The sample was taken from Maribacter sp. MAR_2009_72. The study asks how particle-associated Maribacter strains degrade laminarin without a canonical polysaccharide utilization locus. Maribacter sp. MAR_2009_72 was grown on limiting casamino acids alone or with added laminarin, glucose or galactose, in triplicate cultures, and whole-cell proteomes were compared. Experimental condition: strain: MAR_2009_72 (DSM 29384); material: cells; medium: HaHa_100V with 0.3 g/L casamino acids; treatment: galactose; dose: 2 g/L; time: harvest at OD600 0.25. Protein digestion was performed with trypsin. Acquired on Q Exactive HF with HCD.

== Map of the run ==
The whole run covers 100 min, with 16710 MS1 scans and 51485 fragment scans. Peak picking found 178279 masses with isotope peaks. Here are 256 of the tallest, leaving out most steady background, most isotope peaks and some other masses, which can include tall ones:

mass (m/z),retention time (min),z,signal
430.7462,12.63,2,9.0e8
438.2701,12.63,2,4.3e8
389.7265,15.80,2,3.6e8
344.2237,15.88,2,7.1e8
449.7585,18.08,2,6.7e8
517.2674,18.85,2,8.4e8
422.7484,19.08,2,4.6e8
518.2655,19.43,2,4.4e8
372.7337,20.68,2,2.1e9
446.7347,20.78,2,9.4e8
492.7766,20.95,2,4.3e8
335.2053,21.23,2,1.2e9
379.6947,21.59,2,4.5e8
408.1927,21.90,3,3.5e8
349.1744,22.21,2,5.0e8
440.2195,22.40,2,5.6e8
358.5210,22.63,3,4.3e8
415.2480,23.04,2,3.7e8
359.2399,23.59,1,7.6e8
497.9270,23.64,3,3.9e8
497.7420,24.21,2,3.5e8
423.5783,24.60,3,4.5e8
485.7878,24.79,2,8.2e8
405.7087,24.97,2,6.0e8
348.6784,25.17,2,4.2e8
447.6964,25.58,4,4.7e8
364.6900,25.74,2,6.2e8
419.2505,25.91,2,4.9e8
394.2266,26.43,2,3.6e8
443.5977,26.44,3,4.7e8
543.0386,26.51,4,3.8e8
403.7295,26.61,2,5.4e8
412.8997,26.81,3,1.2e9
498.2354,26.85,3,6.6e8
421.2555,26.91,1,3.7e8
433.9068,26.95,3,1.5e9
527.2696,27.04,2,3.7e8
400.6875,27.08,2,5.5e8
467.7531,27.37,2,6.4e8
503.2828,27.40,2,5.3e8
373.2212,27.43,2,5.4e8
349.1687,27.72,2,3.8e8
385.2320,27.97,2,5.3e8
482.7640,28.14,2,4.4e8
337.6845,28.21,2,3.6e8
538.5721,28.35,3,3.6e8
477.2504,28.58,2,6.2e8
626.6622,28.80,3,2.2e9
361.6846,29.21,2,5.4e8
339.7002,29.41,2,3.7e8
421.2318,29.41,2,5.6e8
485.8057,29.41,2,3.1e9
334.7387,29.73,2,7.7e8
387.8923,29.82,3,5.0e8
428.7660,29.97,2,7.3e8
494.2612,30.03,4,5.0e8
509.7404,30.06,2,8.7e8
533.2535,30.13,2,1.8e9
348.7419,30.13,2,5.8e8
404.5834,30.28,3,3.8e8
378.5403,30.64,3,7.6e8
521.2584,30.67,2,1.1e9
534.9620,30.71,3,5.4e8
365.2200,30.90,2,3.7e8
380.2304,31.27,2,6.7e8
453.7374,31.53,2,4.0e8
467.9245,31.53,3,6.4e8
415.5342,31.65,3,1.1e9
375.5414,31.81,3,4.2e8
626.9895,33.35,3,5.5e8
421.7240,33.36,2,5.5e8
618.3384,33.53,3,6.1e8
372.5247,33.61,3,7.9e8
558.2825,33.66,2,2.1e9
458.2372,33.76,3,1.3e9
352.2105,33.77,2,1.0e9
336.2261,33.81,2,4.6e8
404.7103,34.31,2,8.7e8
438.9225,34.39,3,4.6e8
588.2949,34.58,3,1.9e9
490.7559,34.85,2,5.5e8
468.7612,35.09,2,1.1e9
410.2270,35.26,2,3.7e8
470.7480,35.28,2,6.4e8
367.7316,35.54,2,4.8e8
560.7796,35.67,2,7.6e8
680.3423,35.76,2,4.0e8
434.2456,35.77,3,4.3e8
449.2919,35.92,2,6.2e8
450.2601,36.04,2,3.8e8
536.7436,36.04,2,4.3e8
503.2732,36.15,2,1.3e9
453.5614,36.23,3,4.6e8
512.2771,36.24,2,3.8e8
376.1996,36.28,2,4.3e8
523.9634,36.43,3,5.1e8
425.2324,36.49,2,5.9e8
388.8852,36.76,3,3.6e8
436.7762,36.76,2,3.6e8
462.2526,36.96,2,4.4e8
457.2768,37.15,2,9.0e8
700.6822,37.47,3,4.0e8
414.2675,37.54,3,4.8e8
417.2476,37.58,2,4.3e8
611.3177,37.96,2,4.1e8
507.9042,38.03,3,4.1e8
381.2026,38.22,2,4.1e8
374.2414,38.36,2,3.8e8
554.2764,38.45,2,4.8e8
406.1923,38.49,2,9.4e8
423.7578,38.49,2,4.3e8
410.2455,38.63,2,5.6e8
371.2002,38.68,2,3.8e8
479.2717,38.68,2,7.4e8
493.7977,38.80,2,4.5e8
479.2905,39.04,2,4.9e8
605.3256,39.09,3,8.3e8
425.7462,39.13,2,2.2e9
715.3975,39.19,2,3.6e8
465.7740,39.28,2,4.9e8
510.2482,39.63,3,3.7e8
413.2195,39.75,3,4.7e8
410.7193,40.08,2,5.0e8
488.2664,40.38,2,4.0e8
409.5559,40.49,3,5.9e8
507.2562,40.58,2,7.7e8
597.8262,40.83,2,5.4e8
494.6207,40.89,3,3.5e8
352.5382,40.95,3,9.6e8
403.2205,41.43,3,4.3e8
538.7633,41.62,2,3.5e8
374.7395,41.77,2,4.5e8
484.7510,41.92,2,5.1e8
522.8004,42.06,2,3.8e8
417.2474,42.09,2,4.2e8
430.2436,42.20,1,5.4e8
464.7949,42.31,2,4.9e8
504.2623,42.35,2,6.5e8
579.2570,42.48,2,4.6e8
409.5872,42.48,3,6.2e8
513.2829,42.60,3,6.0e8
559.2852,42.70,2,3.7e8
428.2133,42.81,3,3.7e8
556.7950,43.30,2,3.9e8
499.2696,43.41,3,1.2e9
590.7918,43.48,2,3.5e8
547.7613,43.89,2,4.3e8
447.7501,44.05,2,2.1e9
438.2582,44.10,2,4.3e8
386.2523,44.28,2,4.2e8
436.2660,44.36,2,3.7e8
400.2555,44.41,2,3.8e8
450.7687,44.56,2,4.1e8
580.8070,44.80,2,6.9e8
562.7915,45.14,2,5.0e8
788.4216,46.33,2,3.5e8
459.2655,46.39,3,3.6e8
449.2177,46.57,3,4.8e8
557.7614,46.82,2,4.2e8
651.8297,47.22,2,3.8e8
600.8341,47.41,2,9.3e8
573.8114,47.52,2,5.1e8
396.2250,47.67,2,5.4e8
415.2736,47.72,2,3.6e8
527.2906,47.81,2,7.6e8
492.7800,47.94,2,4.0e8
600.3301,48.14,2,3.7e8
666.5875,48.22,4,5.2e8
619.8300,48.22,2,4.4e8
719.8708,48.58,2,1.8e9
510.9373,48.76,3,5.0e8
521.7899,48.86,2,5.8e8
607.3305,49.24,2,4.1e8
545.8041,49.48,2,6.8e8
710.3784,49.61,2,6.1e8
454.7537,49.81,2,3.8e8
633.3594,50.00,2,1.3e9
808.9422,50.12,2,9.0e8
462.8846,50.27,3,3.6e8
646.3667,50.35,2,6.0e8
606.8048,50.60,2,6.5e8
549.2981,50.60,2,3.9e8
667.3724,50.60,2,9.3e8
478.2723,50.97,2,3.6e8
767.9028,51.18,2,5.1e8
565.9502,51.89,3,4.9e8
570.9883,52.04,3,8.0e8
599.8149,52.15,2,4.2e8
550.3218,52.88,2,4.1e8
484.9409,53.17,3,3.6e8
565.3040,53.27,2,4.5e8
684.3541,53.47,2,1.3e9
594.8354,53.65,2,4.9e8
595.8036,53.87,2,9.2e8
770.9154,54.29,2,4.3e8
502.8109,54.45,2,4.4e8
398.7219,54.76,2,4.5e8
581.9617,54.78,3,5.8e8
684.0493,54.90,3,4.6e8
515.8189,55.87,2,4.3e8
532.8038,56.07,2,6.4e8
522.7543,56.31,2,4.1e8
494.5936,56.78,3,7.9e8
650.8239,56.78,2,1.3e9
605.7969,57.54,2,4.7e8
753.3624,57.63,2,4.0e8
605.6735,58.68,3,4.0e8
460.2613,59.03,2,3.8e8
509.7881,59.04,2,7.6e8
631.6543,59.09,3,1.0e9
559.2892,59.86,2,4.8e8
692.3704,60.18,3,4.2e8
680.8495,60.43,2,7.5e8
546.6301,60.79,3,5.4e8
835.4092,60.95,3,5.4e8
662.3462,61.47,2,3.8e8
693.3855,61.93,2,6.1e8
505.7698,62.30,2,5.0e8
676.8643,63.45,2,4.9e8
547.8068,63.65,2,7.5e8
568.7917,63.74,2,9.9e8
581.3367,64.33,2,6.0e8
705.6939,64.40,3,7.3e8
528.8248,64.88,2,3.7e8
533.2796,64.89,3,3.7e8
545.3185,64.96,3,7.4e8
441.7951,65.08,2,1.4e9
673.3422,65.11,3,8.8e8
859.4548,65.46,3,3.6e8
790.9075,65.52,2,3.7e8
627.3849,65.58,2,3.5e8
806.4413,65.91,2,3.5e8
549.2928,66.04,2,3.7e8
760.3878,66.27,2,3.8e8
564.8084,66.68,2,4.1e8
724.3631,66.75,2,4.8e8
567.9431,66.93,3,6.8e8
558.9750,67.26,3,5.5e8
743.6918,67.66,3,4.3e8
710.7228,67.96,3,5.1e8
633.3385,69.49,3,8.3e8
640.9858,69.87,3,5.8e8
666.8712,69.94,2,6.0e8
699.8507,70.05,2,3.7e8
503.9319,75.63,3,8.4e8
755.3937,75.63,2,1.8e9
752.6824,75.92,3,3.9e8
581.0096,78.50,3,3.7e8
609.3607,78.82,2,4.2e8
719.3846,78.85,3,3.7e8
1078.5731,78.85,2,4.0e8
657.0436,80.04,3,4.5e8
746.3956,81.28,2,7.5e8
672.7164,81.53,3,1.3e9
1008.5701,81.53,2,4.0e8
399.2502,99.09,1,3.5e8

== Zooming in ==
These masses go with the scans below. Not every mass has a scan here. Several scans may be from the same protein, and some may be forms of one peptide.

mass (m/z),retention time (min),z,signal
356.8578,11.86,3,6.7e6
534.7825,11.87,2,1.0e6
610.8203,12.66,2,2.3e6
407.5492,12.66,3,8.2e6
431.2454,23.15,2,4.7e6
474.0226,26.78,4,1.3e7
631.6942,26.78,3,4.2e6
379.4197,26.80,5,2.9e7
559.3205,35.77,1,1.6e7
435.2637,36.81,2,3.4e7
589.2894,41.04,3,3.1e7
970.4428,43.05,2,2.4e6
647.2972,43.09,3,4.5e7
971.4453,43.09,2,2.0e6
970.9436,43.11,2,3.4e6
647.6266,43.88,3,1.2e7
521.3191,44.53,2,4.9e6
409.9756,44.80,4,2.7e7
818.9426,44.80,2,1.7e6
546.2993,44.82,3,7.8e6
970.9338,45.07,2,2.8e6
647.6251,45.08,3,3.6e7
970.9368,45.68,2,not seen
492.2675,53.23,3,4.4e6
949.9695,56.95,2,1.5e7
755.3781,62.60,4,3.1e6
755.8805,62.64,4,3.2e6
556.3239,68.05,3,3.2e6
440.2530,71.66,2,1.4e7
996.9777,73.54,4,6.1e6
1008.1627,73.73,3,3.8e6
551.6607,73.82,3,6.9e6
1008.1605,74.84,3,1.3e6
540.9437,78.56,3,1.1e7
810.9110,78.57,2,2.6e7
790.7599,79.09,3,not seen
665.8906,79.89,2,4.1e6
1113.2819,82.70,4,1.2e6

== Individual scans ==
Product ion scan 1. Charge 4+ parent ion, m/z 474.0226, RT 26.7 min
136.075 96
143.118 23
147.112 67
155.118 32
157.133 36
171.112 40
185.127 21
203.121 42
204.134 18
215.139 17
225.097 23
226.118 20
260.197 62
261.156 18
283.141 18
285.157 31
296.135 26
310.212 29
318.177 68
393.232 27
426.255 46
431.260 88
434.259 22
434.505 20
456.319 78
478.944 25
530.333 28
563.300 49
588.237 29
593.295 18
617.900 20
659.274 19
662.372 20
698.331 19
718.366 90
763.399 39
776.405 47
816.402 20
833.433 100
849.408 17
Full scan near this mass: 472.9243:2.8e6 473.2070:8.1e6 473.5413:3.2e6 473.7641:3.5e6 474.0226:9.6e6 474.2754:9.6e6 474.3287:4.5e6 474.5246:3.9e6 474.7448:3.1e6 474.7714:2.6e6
Interpretation: ASHYEAPIRKPLVIGNK (99%)
Peaks accounted for: 136.075: immonium Y; 147.112: y1; 261.156: y2; 285.157: int IGN; 296.135: b3; 310.212: int PLV; 318.177: y3; 431.260: y4; 434.505: y15 4+; 530.333: y5; 588.237: b5; 617.900: y11 2+; 659.274: b6

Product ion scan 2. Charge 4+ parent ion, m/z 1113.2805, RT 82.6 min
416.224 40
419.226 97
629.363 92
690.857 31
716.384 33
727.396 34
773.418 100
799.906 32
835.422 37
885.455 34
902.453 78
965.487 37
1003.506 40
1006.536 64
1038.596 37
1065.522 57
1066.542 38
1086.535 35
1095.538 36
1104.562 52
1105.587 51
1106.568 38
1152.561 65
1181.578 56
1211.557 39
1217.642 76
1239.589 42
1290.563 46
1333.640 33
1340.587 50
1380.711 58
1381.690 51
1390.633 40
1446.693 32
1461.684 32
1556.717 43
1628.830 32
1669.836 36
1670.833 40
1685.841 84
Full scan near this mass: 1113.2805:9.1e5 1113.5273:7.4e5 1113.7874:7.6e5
Interpretation: KLNEEIFETLYFAAVTASMEMSKEEGPYSSYEGSPISQGK with an M+2 precursor (90%)
Peaks accounted for: 419.226: y4; 629.363: y6; 690.857: b11 2+; 716.384: y7; 727.396: b6; 773.418: y8; 799.906: b13 2+; 835.422: b14 2+; 902.453: y9; 1003.506: b8; 1065.522: y10; 1086.535: b9-H2O; 1104.562: b9; 1152.561: y11; 1217.642: b10; 1239.589: y12; 1340.587: y25 2+; 1380.711: b11; 1446.693: b25 2+; 1556.717: y15; 1669.836: b14; 1670.833: b14 13C

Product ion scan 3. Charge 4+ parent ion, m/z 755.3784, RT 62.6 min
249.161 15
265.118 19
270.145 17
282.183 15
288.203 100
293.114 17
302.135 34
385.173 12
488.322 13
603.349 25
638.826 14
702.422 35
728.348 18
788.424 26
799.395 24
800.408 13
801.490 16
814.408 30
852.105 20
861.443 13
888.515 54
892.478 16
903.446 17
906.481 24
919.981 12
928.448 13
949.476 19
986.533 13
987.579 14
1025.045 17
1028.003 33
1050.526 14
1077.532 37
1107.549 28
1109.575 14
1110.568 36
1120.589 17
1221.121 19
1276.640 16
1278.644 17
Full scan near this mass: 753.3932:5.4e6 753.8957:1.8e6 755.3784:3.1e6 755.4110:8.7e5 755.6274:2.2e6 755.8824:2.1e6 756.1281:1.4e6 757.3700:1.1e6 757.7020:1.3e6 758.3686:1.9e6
Interpretation: TAEYLSSLVSENRIPNHGFDSINADLR (99%)
Peaks accounted for: 265.118: int EY-CO; 288.203: y2; 293.114: int EY; 302.135: b3; 728.348: y13 2+; 788.424: y7; 814.408: y22 3+; 852.105: y23 3+; 903.446: y8; 919.981: y16 2+; 949.476: y25 3+; 1028.003: y18 2+; 1050.526: y9; 1077.532: y19 2+; 1107.549: y10; 1221.121: y22 2+
Probably co-isolated: LTGM[Oxidation]AFRVPTADVSVVDLTVR (3+), giving 488.322: y4; 603.349: y5; 888.515: y8; 987.579: y9; 1276.640: b12

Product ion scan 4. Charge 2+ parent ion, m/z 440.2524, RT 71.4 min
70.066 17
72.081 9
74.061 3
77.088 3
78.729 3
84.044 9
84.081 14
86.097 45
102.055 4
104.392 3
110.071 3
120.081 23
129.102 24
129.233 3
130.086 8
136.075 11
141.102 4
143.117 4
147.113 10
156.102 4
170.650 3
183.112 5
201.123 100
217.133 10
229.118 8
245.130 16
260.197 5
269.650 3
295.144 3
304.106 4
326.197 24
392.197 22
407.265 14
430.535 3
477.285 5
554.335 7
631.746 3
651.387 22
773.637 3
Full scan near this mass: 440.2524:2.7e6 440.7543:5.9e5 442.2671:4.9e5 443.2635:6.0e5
Interpretation: DIPFFLK (98%)
Peaks accounted for: 70.066: immonium P; 84.081: immonium K-NH3; 86.097: immonium L/I; 120.081: immonium F; 129.102: y1-H2O; 130.086: y1-NH3; 147.113: y1; 201.123: a2; 217.133: int PF-CO; 229.118: b2; 245.130: int PF; 260.197: y2; 295.144: int FF; 326.197: y5 2+; 392.197: int PFF; 407.265: y3; 554.335: y4; 651.387: y5

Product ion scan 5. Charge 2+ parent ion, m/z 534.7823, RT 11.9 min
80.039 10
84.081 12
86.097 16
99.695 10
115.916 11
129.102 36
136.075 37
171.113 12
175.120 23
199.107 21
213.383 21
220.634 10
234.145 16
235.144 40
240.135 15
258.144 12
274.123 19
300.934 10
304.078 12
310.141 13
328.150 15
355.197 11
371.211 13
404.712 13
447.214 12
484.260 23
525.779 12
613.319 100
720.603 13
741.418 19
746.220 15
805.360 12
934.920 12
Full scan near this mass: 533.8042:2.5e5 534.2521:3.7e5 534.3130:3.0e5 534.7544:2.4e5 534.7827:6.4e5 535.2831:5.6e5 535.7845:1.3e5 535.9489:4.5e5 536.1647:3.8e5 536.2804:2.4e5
Interpretation: TPEKPGFHR (85%); alternatively anything else (15%)
Peaks accounted for: 84.081: immonium K-NH3; 171.113: a2; 175.120: y1; 199.107: b2; 310.141: b3-H2O; 328.150: b3; 355.197: int PEK; 371.211: y6 2+; 484.260: y8 2+; 525.779: p-H2O 2+; 613.319: y5; 741.418: y6

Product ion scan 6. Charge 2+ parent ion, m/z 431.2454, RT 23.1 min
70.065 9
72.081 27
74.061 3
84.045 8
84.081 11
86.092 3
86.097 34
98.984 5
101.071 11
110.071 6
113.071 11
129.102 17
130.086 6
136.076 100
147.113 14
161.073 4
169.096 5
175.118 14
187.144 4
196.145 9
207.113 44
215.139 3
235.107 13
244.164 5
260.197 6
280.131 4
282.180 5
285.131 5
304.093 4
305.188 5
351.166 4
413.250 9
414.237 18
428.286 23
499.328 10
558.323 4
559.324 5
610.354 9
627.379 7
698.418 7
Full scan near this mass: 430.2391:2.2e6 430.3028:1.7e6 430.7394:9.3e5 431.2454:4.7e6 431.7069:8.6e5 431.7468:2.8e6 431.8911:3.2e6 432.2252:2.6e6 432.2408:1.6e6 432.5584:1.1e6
Interpretation: YAQAPALK (99%)
Peaks accounted for: 70.065: immonium P; 84.045: immonium Q-NH3; 84.081: immonium K-NH3; 86.097: immonium L/I; 101.071: immonium Q; 129.102: y1-H2O; 130.086: y1-NH3; 136.076: immonium Y; 147.113: y1; 169.096: int AP; 207.113: a2; 235.107: b2; 260.197: y2; 282.180: int PAL; 428.286: y4; 499.328: y5; 610.354: y6-NH3; 627.379: y6; 698.418: y7

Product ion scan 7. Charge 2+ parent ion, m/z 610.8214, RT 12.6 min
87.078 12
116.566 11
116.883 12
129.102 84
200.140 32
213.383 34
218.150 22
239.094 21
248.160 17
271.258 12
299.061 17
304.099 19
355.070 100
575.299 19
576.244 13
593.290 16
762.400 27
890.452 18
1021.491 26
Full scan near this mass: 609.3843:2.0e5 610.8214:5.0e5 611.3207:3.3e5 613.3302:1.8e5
Interpretation: AKMQESAAGVTK (90%)
Peaks accounted for: 129.102: y1-H2O; 200.140: b2; 248.160: y2; 575.299: y11 2+; 762.400: y8; 890.452: y9; 1021.491: y10

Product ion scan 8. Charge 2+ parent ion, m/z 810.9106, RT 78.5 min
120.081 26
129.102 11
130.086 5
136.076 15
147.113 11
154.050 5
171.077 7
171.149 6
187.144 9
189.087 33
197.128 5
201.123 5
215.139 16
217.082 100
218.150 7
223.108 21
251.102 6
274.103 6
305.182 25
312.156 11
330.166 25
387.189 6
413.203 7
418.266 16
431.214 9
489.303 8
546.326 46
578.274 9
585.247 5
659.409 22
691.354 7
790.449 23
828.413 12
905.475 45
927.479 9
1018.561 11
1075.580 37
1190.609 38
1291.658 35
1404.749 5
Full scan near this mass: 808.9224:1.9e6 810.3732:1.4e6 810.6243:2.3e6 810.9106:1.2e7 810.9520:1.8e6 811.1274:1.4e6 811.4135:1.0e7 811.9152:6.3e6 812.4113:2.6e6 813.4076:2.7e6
Interpretation: SELTDGLDMIGALSAK (99%)
Peaks accounted for: 129.102: y1-H2O; 130.086: y1-NH3; 147.113: y1; 187.144: int LT-CO; 189.087: a2; 197.128: int LT-H2O; 201.123: y2-NH3; 215.139: int LT; 217.082: b2; 218.150: y2; 274.103: int TDG; 305.182: y3; 312.156: b3-H2O; 330.166: b3; 387.189: int LTDG; 413.203: b4-H2O; 418.266: y4; 431.214: b4; 489.303: y5; 546.326: y6; 585.247: b6-H2O; 659.409: y7; 790.449: y8; 905.475: y9; 1018.561: y10; 1075.580: y11; 1190.609: y12; 1291.658: y13; 1404.749: y14

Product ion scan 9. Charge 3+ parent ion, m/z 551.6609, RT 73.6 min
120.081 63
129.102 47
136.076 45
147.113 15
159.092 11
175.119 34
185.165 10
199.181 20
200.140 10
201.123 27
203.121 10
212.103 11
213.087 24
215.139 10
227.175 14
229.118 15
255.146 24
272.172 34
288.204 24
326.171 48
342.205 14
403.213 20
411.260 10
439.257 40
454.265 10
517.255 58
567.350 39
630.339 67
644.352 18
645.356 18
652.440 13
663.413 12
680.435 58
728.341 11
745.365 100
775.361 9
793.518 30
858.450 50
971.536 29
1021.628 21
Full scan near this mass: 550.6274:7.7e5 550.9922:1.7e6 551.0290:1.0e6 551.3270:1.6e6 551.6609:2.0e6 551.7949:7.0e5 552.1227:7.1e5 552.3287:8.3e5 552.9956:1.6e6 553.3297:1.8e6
Interpretation: KLPDIILLDLNMPR with an M+2 precursor (99%)
Protein: Response regulator receiver domain-containing protein (SAMN05192545_2155, A0ABY0UKS2, Maribacter dokdonensis)
Peaks accounted for: 175.119: y1; 199.181: int II-CO; 201.123: int DI-CO; 213.087: int PD; 227.175: int II; 229.118: int DI; 255.146: y2-NH3; 272.172: y2; 326.171: int LPD; 403.213: y3; 439.257: int LPDI; 454.265: b4; 517.255: y4; 567.350: b5; 630.339: y5; 652.440: a6; 663.413: b6-NH3; 680.435: b6; 728.341: y6-NH3; 745.365: y6; 793.518: b7; 858.450: y7; 971.536: y8; 1021.628: b9

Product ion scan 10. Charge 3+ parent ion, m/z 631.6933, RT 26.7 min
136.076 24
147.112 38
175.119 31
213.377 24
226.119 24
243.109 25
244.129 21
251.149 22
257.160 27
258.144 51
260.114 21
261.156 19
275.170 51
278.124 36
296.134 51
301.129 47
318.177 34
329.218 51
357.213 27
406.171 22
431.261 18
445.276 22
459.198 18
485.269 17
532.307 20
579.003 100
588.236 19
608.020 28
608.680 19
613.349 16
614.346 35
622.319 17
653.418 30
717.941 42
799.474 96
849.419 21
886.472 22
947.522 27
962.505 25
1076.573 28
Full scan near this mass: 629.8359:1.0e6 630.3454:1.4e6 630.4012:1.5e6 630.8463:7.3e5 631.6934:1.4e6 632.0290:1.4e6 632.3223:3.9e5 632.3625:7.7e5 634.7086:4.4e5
The same neutral mass as scan 1, at another charge and at about the same time. The peaks in common include that scan's b3, b5, y1, y2, y3 and y4.
Interpretation: ASHYEAPIRKPLVIGNK (90%)
Peaks accounted for: 136.076: immonium Y; 147.112: y1; 244.129: y2-NH3; 261.156: y2; 278.124: b3-H2O; 296.134: b3; 318.177: y3; 431.261: y4; 459.198: b4; 579.003: y15 3+; 588.236: b5; 653.418: y12 2+; 717.941: y13 2+; 799.474: y14 2+

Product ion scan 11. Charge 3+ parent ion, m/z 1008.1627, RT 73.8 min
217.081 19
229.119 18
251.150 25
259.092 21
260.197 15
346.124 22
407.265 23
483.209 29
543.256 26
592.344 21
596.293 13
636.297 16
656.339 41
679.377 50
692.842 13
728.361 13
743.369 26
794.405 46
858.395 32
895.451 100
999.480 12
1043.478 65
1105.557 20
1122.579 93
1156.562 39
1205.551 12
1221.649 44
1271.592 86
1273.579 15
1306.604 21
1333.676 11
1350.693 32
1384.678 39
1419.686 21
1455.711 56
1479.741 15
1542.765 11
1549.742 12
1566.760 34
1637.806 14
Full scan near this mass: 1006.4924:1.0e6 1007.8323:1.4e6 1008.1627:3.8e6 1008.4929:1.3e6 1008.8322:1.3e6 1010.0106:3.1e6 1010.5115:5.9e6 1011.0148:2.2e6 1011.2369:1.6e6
Interpretation: HLYELSDGQIDLASEEVNLTDSGQFLK with an M+1 precursor (99%)
Peaks accounted for: 217.081: int SE; 229.119: int ID; 251.150: b2; 259.092: int EE; 260.197: y2; 346.124: int SEE; 407.265: y3; 543.256: b4; 592.344: y5; 636.297: b11 2+; 656.339: b5; 679.377: y6; 692.842: b12 2+; 728.361: b13 2+; 743.369: b6; 794.405: y7; 858.395: b7; 895.451: y8; 1043.478: b9; 1105.557: y10-NH3; 1122.579: y10; 1156.562: b10; 1221.649: y11; 1271.592: b11; 1333.676: y12-NH3; 1350.693: y12; 1384.678: b12; 1455.711: b13; 1479.741: y13; 1549.742: y14-NH3; 1566.760: y14; 1637.806: y15

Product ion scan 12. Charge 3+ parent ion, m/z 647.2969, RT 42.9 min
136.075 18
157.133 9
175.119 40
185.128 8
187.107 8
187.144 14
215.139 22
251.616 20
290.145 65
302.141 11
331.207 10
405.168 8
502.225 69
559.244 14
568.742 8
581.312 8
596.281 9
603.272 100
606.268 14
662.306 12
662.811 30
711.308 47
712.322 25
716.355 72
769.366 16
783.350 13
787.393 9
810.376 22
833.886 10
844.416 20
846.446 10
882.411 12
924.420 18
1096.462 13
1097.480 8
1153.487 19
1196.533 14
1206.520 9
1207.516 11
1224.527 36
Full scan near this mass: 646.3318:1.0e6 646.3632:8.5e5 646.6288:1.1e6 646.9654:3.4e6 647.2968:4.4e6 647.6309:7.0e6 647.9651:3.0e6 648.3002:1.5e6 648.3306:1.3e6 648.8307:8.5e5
Interpretation: FRYEDVNGDGAITPDDR (99%)
Peaks accounted for: 136.075: immonium Y; 157.133: int AI-CO; 175.119: y1; 185.128: int AI; 187.144: int IT-CO; 215.139: int IT; 251.616: y4 2+; 290.145: y2; 302.141: y5 2+; 405.168: y3; 502.225: y4; 596.281: b4; 603.272: y5; 711.308: b5; 716.355: y6; 787.393: y7; 810.376: b6; 844.416: y8; 924.420: b7; 1096.462: b9; 1153.487: b10; 1196.533: a11; 1206.520: b11-H2O; 1207.516: b11-H2O 13C; 1224.527: b11

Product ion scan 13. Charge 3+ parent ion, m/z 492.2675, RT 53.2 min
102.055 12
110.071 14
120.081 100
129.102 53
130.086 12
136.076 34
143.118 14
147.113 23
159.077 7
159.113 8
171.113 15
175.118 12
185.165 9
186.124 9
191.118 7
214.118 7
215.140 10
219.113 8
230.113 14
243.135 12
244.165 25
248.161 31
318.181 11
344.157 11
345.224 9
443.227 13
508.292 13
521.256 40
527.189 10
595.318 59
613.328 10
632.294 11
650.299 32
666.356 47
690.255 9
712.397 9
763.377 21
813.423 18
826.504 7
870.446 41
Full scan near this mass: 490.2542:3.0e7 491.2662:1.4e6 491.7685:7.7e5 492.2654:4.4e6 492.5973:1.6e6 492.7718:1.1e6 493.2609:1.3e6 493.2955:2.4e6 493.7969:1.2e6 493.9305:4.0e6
Interpretation: TQNVIGVLEGTDTK (90%)
Peaks accounted for: 102.055: immonium E; 129.102: y1-H2O; 130.086: y1-NH3; 147.113: y1; 230.113: b2; 248.161: y2; 344.157: b3; 443.227: b4; 521.256: y5; 595.318: b6-H2O; 613.328: b6; 632.294: y6-H2O; 650.299: y6; 712.397: b7; 763.377: y7

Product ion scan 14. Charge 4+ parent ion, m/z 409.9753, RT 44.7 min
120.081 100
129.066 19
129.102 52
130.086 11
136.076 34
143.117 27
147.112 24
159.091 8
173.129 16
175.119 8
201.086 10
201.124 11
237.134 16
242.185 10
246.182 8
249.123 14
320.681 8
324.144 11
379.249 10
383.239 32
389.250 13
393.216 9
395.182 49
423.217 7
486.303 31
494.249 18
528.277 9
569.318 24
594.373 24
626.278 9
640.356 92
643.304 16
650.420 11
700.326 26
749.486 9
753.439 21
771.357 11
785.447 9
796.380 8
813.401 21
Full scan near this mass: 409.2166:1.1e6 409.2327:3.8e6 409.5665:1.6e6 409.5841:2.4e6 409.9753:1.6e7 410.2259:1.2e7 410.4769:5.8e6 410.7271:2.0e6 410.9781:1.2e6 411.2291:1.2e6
Interpretation: AGLDKDGNLIAWHVK (99%)
Peaks accounted for: 129.066: b2; 129.102: y1-H2O; 130.086: y1-NH3; 147.112: y1; 159.091: immonium W; 246.182: y2; 320.681: y5 2+; 383.239: y3; 395.182: int AWH; 494.249: int AWHV; 569.318: y4; 640.356: y5; 753.439: y6; 771.357: b8

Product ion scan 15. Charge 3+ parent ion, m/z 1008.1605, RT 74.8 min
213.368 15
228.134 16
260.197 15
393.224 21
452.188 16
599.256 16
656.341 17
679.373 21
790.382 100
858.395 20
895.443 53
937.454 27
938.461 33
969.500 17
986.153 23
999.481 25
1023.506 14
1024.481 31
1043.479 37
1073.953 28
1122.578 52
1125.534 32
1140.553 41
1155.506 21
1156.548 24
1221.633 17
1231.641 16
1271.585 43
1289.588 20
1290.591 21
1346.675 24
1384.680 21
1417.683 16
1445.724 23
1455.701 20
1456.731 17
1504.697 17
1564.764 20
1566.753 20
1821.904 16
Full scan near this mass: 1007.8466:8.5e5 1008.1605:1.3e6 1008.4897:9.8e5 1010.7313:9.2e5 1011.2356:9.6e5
Interpretation: HLYELSDGQIDLASEEVNLTDSGQFLK with an M+1 precursor (90%)
Peaks accounted for: 260.197: y2; 656.341: b5; 679.373: y6; 858.395: b7; 895.443: y8; 1043.479: b9; 1122.578: y10; 1156.548: b10; 1221.633: y11; 1271.585: b11; 1384.680: b12; 1455.701: b13; 1566.753: y14

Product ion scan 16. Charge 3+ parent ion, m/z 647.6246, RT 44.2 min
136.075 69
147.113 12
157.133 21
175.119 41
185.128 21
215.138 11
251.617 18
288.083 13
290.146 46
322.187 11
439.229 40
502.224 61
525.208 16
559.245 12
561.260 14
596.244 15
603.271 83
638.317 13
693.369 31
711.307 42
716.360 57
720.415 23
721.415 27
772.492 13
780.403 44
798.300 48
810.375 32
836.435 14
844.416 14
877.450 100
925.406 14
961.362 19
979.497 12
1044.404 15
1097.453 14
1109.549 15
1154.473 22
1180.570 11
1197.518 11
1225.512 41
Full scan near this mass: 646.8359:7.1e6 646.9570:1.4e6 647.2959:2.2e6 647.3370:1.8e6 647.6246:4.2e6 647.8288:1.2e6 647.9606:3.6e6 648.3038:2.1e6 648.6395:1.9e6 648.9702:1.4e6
Compared with scan 12, this peptide measures about 0.98 Da heavier. Recurring here: scan 12's b6, y1, y2, y4, y4 2+, y5, y6 and y8. Moved by the same mass: that scan's b7 to 925.406, b9 to 1097.453, b10 to 1154.473, b11 to 1225.512.
Interpretation: FRYEDVN[Deamidated]GDGAITPDDR (99%)
Peaks accounted for: 136.075: immonium Y; 157.133: int AI-CO; 175.119: y1; 185.128: int AI; 215.138: int IT; 251.617: y4 2+; 288.083: int N[Deamidated]GD; 290.146: y2; 502.224: y4; 603.271: y5; 711.307: b5; 716.360: y6; 810.375: b6; 844.416: y8; 925.406: b7; 1097.453: b9; 1154.473: b10; 1197.518: a11; 1225.512: b11

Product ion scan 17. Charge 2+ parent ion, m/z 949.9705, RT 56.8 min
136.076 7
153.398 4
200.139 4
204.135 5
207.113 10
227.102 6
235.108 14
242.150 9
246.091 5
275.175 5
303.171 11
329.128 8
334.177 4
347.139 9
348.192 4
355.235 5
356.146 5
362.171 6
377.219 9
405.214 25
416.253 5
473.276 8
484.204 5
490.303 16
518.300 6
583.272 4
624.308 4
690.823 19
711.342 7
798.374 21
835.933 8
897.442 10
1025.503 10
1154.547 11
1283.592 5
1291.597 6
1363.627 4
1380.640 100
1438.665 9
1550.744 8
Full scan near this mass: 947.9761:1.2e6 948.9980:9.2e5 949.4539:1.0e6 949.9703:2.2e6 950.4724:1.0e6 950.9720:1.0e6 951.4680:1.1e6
Interpretation: AYLGLPEEQVSSSFQSR with an M+1 precursor (99%)
Peaks accounted for: 136.076: immonium Y; 207.113: a2; 227.102: int PE; 235.108: b2; 334.177: int YLG; 348.192: b3; 356.146: int PEE; 377.219: a4; 405.214: b4; 484.204: int PEEQ; 490.303: a5; 518.300: b5; 583.272: int PEEQV; 624.308: y5; 690.823: y12 2+; 711.342: y6; 798.374: y7; 897.442: y8; 1025.503: y9; 1154.547: y10; 1283.592: y11; 1380.640: y12; 1550.744: y14

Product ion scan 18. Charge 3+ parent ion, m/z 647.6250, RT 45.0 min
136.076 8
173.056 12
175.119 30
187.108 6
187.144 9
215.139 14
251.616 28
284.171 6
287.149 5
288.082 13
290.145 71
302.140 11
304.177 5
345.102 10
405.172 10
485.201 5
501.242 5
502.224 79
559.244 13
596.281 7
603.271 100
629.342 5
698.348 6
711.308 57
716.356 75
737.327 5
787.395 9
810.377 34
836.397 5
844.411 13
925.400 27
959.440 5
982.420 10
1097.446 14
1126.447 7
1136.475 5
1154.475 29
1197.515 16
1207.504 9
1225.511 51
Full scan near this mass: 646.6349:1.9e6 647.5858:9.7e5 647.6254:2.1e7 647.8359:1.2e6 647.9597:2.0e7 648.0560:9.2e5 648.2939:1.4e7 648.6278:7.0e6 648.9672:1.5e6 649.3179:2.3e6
The same precursor as scan 16. The peaks in common include that scan's b11, y1, y2, y4, y4 2+, y5, y6 and y8.
Interpretation: FRYEDVN[Deamidated]GDGAITPDDR (99%)
Peaks accounted for: 136.076: immonium Y; 173.056: int N[Deamidated]G; 175.119: y1; 187.144: int IT-CO; 215.139: int IT; 251.616: y4 2+; 287.149: b2-NH3; 288.082: int N[Deamidated]GD; 290.145: y2; 302.140: y5 2+; 304.177: b2; 345.102: int N[Deamidated]GDG; 405.172: y3; 485.201: y4-NH3; 502.224: y4; 596.281: b4; 603.271: y5; 698.348: y6-H2O; 711.308: b5; 716.356: y6; 787.395: y7; 810.377: b6; 844.411: y8; 925.400: b7; 959.440: y9; 982.420: b8; 1097.446: b9; 1154.475: b10; 1197.515: a11; 1207.504: b11-H2O; 1225.511: b11

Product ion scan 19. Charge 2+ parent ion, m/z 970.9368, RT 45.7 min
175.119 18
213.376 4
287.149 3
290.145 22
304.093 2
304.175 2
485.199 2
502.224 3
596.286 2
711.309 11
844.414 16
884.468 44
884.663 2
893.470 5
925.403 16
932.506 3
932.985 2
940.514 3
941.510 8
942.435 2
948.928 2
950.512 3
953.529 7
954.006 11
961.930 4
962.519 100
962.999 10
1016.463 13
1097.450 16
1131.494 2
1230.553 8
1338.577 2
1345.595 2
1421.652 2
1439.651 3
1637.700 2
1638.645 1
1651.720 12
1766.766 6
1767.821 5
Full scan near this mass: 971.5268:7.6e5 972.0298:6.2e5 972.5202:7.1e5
Same neutral mass as scan 18, in a different charge state. Shared peaks include scan 18's b4, b5, b7, b9, y1, y2, y4 and y8.
Interpretation: FRYEDVN[Deamidated]GDGAITPDDR (99%)
Peaks accounted for: 175.119: y1; 287.149: b2-NH3; 290.145: y2; 304.175: b2; 485.199: y4-NH3; 502.224: y4; 596.286: b4; 711.309: b5; 844.414: y8; 925.403: b7; 961.930: p-H2O 2+; 1016.463: y10; 1097.450: b9; 1131.494: y11; 1230.553: y12; 1338.577: b12; 1345.595: y13; 1421.652: b13-H2O; 1439.651: b13; 1637.700: y15; 1651.720: b15; 1766.766: b16

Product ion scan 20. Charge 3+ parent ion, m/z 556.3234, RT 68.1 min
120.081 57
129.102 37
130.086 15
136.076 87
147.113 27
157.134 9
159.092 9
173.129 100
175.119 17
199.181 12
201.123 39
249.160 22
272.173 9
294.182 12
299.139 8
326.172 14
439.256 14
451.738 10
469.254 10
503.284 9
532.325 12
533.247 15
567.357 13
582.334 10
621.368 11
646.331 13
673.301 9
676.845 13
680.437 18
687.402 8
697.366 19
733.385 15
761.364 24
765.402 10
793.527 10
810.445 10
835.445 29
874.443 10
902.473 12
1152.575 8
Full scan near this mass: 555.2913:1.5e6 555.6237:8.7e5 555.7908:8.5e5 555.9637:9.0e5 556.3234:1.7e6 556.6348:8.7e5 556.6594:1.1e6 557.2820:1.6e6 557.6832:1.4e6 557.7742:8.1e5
Interpretation: KLPDIILLDLNM[Oxidation]PR (99%)
Protein: Response regulator receiver domain-containing protein (SAMN05192545_2155, A0ABY0UKS2, Maribacter dokdonensis)
Peaks accounted for: 175.119: y1; 272.173: y2; 469.254: y4-CH4SO; 533.247: y4; 567.357: b5; 582.334: y5-CH4SO; 646.331: y5; 680.437: b6; 697.366: y6-CH4SO; 761.364: y6; 793.527: b7; 810.445: y7-CH4SO; 874.443: y7

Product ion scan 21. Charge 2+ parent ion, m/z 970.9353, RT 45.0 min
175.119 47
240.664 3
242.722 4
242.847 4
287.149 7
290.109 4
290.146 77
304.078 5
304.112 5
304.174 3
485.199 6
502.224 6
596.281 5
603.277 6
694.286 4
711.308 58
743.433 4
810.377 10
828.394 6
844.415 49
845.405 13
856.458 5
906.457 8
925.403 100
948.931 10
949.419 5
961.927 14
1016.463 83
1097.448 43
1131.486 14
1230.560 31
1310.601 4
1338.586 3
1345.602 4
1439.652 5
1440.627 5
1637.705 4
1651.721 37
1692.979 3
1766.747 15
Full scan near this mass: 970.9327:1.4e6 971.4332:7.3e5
The same neutral mass as scan 18, at another charge and at about the same time. Shared peaks include scan 18's b6, b7, b9, y1, y2, y4, y5 and y8.
Interpretation: FRYEDVN[Deamidated]GDGAITPDDR (99%)
Peaks accounted for: 175.119: y1; 287.149: b2-NH3; 290.146: y2; 304.174: b2; 485.199: y4-NH3; 502.224: y4; 596.281: b4; 603.277: y5; 694.286: b5-NH3; 711.308: b5; 810.377: b6; 844.415: y8; 925.403: b7; 961.927: p-H2O 2+; 1016.463: y10; 1097.448: b9; 1131.486: y11; 1230.560: y12; 1310.601: a12; 1338.586: b12; 1439.652: b13; 1637.705: y15; 1651.721: b15; 1766.747: b16

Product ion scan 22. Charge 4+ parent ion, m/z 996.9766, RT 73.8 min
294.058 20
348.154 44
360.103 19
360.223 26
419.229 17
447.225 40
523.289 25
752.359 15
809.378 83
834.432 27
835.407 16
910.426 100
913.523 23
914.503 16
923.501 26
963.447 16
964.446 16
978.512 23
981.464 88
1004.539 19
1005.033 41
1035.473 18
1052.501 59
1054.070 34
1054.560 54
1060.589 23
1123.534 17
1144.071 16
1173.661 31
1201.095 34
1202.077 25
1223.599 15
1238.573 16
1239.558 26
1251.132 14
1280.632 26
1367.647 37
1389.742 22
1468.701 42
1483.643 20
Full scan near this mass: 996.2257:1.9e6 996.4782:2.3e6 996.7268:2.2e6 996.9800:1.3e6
Interpretation: unidentified

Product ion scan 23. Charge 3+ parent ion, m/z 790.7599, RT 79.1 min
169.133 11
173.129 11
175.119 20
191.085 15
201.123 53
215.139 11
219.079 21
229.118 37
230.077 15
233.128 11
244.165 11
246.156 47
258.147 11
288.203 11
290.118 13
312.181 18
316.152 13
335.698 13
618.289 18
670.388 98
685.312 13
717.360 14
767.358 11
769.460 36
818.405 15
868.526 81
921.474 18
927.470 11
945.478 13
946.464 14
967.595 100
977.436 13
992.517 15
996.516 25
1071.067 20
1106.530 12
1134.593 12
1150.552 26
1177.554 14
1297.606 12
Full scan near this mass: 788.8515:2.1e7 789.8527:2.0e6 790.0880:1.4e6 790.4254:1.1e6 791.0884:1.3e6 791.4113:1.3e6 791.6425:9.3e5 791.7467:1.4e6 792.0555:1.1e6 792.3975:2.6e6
Interpretation: VESLVTDLSYKTEDVISTLEK with an M+1 precursor (60%); alternatively anything else (40%)
Peaks accounted for: 201.123: a2; 229.118: b2; 258.147: y2-H2O; 316.152: b3; 921.474: y16 2+; 1071.067: y19 2+; 1134.593: y10

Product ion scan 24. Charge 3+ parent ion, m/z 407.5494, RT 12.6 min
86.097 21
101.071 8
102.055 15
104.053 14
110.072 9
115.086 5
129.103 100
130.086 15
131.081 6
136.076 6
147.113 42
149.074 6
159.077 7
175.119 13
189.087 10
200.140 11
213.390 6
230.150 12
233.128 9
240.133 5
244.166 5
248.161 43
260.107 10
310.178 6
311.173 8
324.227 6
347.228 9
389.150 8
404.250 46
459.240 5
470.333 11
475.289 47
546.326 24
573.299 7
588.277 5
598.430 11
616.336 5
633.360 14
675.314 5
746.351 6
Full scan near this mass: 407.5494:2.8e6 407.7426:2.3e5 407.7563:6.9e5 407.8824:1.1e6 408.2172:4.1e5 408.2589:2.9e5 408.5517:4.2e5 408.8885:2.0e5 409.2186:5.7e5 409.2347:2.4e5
Interpretation: AKMQESAAGVTK (99%)
Peaks accounted for: 101.071: immonium Q; 102.055: immonium E; 104.053: immonium M; 129.103: y1-H2O; 130.086: y1-NH3; 131.081: int SA-CO; 147.113: y1; 159.077: int SA; 200.140: b2; 230.150: y2-H2O; 248.161: y2; 260.107: int MQ; 347.228: y3; 389.150: int MQE; 404.250: y4; 459.240: b4; 475.289: y5; 546.326: y6; 588.277: b5; 616.336: y7-NH3; 633.360: y7; 675.314: b6; 746.351: b7

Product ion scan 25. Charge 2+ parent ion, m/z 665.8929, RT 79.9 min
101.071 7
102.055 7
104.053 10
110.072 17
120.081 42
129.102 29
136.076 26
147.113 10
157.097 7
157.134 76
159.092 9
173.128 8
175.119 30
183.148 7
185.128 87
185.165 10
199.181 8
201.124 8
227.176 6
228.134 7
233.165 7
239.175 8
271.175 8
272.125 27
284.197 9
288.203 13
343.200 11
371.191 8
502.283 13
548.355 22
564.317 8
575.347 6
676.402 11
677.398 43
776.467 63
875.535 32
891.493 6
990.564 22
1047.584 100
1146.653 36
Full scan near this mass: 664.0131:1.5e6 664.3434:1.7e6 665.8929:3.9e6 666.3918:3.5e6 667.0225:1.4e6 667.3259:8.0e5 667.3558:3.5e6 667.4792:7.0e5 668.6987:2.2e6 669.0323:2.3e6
Interpretation: ALVGDVVEFIIR (99%)
Peaks accounted for: 102.055: immonium E; 120.081: immonium F; 129.102: int VG-CO; 157.097: int VG; 157.134: a2; 175.119: y1; 185.128: b2; 199.181: int II-CO; 227.176: int II; 271.175: y2-NH3; 272.125: int VGD; 284.197: b3; 288.203: y2; 371.191: int VGDV; 548.355: y4; 677.398: y5; 776.467: y6; 875.535: y7; 990.564: y8; 1047.584: y9; 1146.653: y10

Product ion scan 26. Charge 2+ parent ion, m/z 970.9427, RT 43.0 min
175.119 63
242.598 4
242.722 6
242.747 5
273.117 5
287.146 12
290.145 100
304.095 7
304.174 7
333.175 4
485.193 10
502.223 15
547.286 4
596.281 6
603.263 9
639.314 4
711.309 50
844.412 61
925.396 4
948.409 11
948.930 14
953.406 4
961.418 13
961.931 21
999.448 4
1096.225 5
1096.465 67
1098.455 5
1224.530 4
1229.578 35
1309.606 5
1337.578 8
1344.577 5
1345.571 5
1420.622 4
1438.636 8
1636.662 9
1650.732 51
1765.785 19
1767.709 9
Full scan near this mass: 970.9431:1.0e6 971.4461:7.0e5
Interpretation: FRYEDVNGDGAITPDDR with an M+1 precursor (99%)
Peaks accounted for: 175.119: y1; 273.117: y2-NH3; 287.146: b2-NH3; 290.145: y2; 304.174: b2; 485.193: y4-NH3; 502.223: y4; 596.281: b4; 603.263: y5; 711.309: b5; 844.412: y8; 961.931: p-NH3 2+; 999.448: y10-NH3; 1096.465: b9; 1224.530: b11; 1229.578: y12; 1344.577: y13; 1345.571: y13 13C; 1420.622: b13-H2O; 1438.636: b13; 1650.732: b15; 1765.785: b16

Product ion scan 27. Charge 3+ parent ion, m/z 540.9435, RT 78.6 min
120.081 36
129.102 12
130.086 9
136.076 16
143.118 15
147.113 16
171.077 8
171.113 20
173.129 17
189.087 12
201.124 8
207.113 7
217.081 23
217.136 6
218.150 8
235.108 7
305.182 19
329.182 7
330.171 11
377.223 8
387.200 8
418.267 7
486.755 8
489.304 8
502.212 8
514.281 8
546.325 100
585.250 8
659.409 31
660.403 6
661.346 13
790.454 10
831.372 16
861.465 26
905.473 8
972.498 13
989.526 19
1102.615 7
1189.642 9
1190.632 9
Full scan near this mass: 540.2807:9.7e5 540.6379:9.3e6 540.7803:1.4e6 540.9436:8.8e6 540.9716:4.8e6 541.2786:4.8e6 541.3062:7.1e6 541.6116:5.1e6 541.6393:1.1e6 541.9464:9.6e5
Same neutral mass as scan 8, in a different charge state and at about the same time. The peaks in common include that scan's y2, y3, y4, y5, y6, y7, y8 and y9.
Interpretation: SELTDGLDMIGALSAK (99%)
Peaks accounted for: 129.102: y1-H2O; 130.086: y1-NH3; 147.113: y1; 189.087: a2; 201.124: y2-NH3; 217.081: b2; 218.150: y2; 305.182: y3; 329.182: int GALS; 330.171: b3; 418.267: y4; 489.304: y5; 546.325: y6; 585.250: b6-H2O; 659.409: y7; 790.454: y8; 831.372: b8; 905.473: y9
Probably co-isolated: IGIFSIQSLFHMVK (3+), giving 171.113: b2; 377.223: y3; 514.281: y4; 661.346: y5; 861.465: y7; 989.526: y8; 1102.615: y9; 1189.642: y10

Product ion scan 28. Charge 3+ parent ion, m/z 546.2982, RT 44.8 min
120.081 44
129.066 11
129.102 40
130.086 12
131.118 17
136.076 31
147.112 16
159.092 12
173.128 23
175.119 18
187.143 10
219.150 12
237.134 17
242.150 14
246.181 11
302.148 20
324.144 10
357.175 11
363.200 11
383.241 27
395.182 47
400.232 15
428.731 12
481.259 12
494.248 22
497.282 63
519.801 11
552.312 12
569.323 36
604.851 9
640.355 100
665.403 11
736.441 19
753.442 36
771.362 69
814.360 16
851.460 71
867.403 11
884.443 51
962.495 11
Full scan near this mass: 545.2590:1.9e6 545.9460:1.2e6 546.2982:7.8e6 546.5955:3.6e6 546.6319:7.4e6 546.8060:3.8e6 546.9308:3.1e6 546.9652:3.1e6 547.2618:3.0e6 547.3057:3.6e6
Same neutral mass as scan 14, at another charge and at about the same time. The peaks in common include that scan's b2, b8, y1, y2, y3, y4, y5 and y6.
Interpretation: AGLDKDGNLIAWHVK (99%)
Peaks accounted for: 129.066: b2; 129.102: y1-H2O; 130.086: y1-NH3; 147.112: y1; 159.092: immonium W; 237.134: int HV; 242.150: b3; 246.181: y2; 324.144: int WH; 357.175: b4; 383.241: y3; 395.182: int AWH; 494.248: int AWHV; 569.323: y4; 640.355: y5; 753.442: y6; 771.362: b8; 884.443: b9

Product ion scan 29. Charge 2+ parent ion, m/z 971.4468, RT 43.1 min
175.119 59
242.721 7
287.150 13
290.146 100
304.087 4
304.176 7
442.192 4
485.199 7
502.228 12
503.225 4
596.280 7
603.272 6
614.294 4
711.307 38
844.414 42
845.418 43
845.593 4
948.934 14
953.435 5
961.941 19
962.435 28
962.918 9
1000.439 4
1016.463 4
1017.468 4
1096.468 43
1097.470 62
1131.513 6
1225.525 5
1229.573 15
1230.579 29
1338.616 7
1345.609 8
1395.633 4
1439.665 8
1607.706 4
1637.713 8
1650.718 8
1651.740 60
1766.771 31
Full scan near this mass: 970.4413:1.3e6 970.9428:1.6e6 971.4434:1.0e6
Interpretation: FRYEDVNGDGAITPDDR with an M+2 precursor (99%)
Peaks accounted for: 175.119: y1; 287.150: b2-NH3; 290.146: y2; 304.176: b2; 485.199: y4-NH3; 502.228: y4; 596.280: b4; 603.272: y5; 711.307: b5; 844.414: y8; 845.418: y8 13C; 1016.463: y10; 1017.468: y10 13C; 1096.468: b9; 1097.470: b9 13C; 1229.573: y12; 1230.579: y12 13C

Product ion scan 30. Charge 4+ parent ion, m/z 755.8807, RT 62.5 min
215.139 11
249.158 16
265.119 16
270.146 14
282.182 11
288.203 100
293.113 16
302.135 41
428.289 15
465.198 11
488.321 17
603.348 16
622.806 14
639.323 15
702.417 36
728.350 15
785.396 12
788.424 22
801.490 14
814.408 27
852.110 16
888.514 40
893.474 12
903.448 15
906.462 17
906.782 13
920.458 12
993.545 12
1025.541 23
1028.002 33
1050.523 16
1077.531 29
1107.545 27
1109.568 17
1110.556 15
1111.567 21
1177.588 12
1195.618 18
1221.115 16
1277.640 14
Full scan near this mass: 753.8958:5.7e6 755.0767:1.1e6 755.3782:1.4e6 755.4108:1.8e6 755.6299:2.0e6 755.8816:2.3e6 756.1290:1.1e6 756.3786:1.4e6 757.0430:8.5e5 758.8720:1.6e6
Interpretation: TAEYLSSLVSENRIPNHGFDSINADLR with an M+2 precursor (99%)
Peaks accounted for: 265.119: int EY-CO; 288.203: y2; 293.113: int EY; 302.135: b3; 465.198: b4; 622.806: y11 2+; 728.350: y13 2+; 785.396: y21 3+; 788.424: y7; 814.408: y22 3+; 852.110: y23 3+; 903.448: y8; 906.462: y24 3+; 1028.002: y18 2+; 1050.523: y9; 1077.531: y19 2+; 1107.545: y10; 1177.588: y21 2+; 1221.115: y22 2+; 1277.640: y23 2+

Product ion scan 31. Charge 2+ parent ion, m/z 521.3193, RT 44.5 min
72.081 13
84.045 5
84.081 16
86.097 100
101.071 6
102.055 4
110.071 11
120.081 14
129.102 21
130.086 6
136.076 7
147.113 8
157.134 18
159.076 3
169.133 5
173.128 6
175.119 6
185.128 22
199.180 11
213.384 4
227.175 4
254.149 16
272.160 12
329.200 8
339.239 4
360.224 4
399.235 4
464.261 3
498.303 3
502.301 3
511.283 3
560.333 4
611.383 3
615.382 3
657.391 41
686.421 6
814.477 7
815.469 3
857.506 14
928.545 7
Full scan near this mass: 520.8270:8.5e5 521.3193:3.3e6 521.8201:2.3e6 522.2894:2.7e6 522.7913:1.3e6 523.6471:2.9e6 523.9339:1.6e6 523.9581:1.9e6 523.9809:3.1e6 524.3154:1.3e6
Interpretation: IASLPSIGGVK (99%)
Protein: Lrp/AsnC family transcriptional regulator (SAMN05192545_0188, A0ABY0TZD4, Maribacter dokdonensis)
Peaks accounted for: 72.081: immonium V; 84.081: immonium K-NH3; 86.097: immonium L/I; 129.102: y1-H2O; 130.086: y1-NH3; 147.113: y1; 157.134: a2; 159.076: int AS; 185.128: b2; 254.149: b3-H2O; 272.160: b3; 329.200: y7 2+; 360.224: y4; 511.283: int PSIGGV; 657.391: y7; 857.506: y9; 928.545: y10

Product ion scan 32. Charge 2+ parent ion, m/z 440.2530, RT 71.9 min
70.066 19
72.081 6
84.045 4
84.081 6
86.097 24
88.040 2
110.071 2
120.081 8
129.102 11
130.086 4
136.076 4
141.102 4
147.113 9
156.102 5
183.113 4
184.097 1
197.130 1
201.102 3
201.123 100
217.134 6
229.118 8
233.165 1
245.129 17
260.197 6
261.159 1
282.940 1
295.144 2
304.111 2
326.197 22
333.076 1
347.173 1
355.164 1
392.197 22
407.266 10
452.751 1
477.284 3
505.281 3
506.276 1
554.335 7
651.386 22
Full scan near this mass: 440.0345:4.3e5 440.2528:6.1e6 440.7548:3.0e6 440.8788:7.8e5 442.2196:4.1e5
The same precursor as scan 4. Recurring here: scan 4's b2, y1, y2, y3, y4, y5 and y5 2+.
Interpretation: DIPFFLK (98%)
Peaks accounted for: 70.066: immonium P; 84.081: immonium K-NH3; 86.097: immonium L/I; 88.040: a1; 120.081: immonium F; 129.102: y1-H2O; 130.086: y1-NH3; 147.113: y1; 201.123: a2; 217.134: int PF-CO; 229.118: b2; 233.165: int FL-CO; 245.129: int PF; 260.197: y2; 261.159: int FL; 295.144: int FF; 326.197: y5 2+; 392.197: int PFF; 407.266: y3; 505.281: int IPFF; 554.335: y4; 651.386: y5

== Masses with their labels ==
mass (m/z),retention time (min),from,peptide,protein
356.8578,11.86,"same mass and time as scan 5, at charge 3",TPEKPGFHR,-
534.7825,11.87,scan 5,TPEKPGFHR,-
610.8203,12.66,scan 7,AKMQESAAGVTK,-
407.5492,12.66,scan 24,AKMQESAAGVTK,-
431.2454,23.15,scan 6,YAQAPALK,-
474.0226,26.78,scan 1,ASHYEAPIRKPLVIGNK,-
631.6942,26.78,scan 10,ASHYEAPIRKPLVIGNK,-
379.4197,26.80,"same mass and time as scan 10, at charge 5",ASHYEAPIRKPLVIGNK,-
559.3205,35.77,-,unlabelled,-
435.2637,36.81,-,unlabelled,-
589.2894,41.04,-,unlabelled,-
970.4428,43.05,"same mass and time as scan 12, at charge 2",FRYEDVNGDGAITPDDR,-
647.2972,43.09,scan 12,FRYEDVNGDGAITPDDR,-
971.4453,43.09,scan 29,FRYEDVNGDGAITPDDR with an M+2 precursor,-
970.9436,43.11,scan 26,FRYEDVNGDGAITPDDR with an M+1 precursor,-
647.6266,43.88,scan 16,FRYEDVN[Deamidated]GDGAITPDDR,-
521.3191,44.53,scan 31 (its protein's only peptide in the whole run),IASLPSIGGVK,Lrp/AsnC family transcriptional regulator (A0ABY0TZD4) (rests on one peptide)
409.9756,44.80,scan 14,AGLDKDGNLIAWHVK,-
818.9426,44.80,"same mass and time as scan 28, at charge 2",AGLDKDGNLIAWHVK,-
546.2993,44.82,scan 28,AGLDKDGNLIAWHVK,-
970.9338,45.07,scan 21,FRYEDVN[Deamidated]GDGAITPDDR,-
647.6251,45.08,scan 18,FRYEDVN[Deamidated]GDGAITPDDR,-
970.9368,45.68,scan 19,FRYEDVN[Deamidated]GDGAITPDDR,-
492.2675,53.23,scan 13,TQNVIGVLEGTDTK,-
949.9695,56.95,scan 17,AYLGLPEEQVSSSFQSR with an M+1 precursor,-
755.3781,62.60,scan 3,TAEYLSSLVSENRIPNHGFDSINADLR,-
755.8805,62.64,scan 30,TAEYLSSLVSENRIPNHGFDSINADLR with an M+2 precursor,-
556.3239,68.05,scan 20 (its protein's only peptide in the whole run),KLPDIILLDLNM[Oxidation]PR,Response regulator receiver domain-containing protein (A0ABY0UKS2) (rests on one peptide)
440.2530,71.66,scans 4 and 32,DIPFFLK,-
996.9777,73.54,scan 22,unlabelled,-
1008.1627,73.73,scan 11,HLYELSDGQIDLASEEVNLTDSGQFLK with an M+1 precursor,-
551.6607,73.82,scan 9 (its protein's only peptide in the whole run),KLPDIILLDLNMPR with an M+2 precursor,Response regulator receiver domain-containing protein (A0ABY0UKS2) (rests on one peptide)
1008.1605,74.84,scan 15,HLYELSDGQIDLASEEVNLTDSGQFLK with an M+1 precursor,-
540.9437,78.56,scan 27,SELTDGLDMIGALSAK,-
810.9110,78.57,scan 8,SELTDGLDMIGALSAK,-
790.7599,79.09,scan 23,VESLVTDLSYKTEDVISTLEK with an M+1 precursor (uncertain),-
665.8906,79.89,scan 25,ALVGDVVEFIIR,-
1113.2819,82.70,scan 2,KLNEEIFETLYFAAVTASMEMSKEEGPYSSYEGSPISQGK with an M+2 precursor,-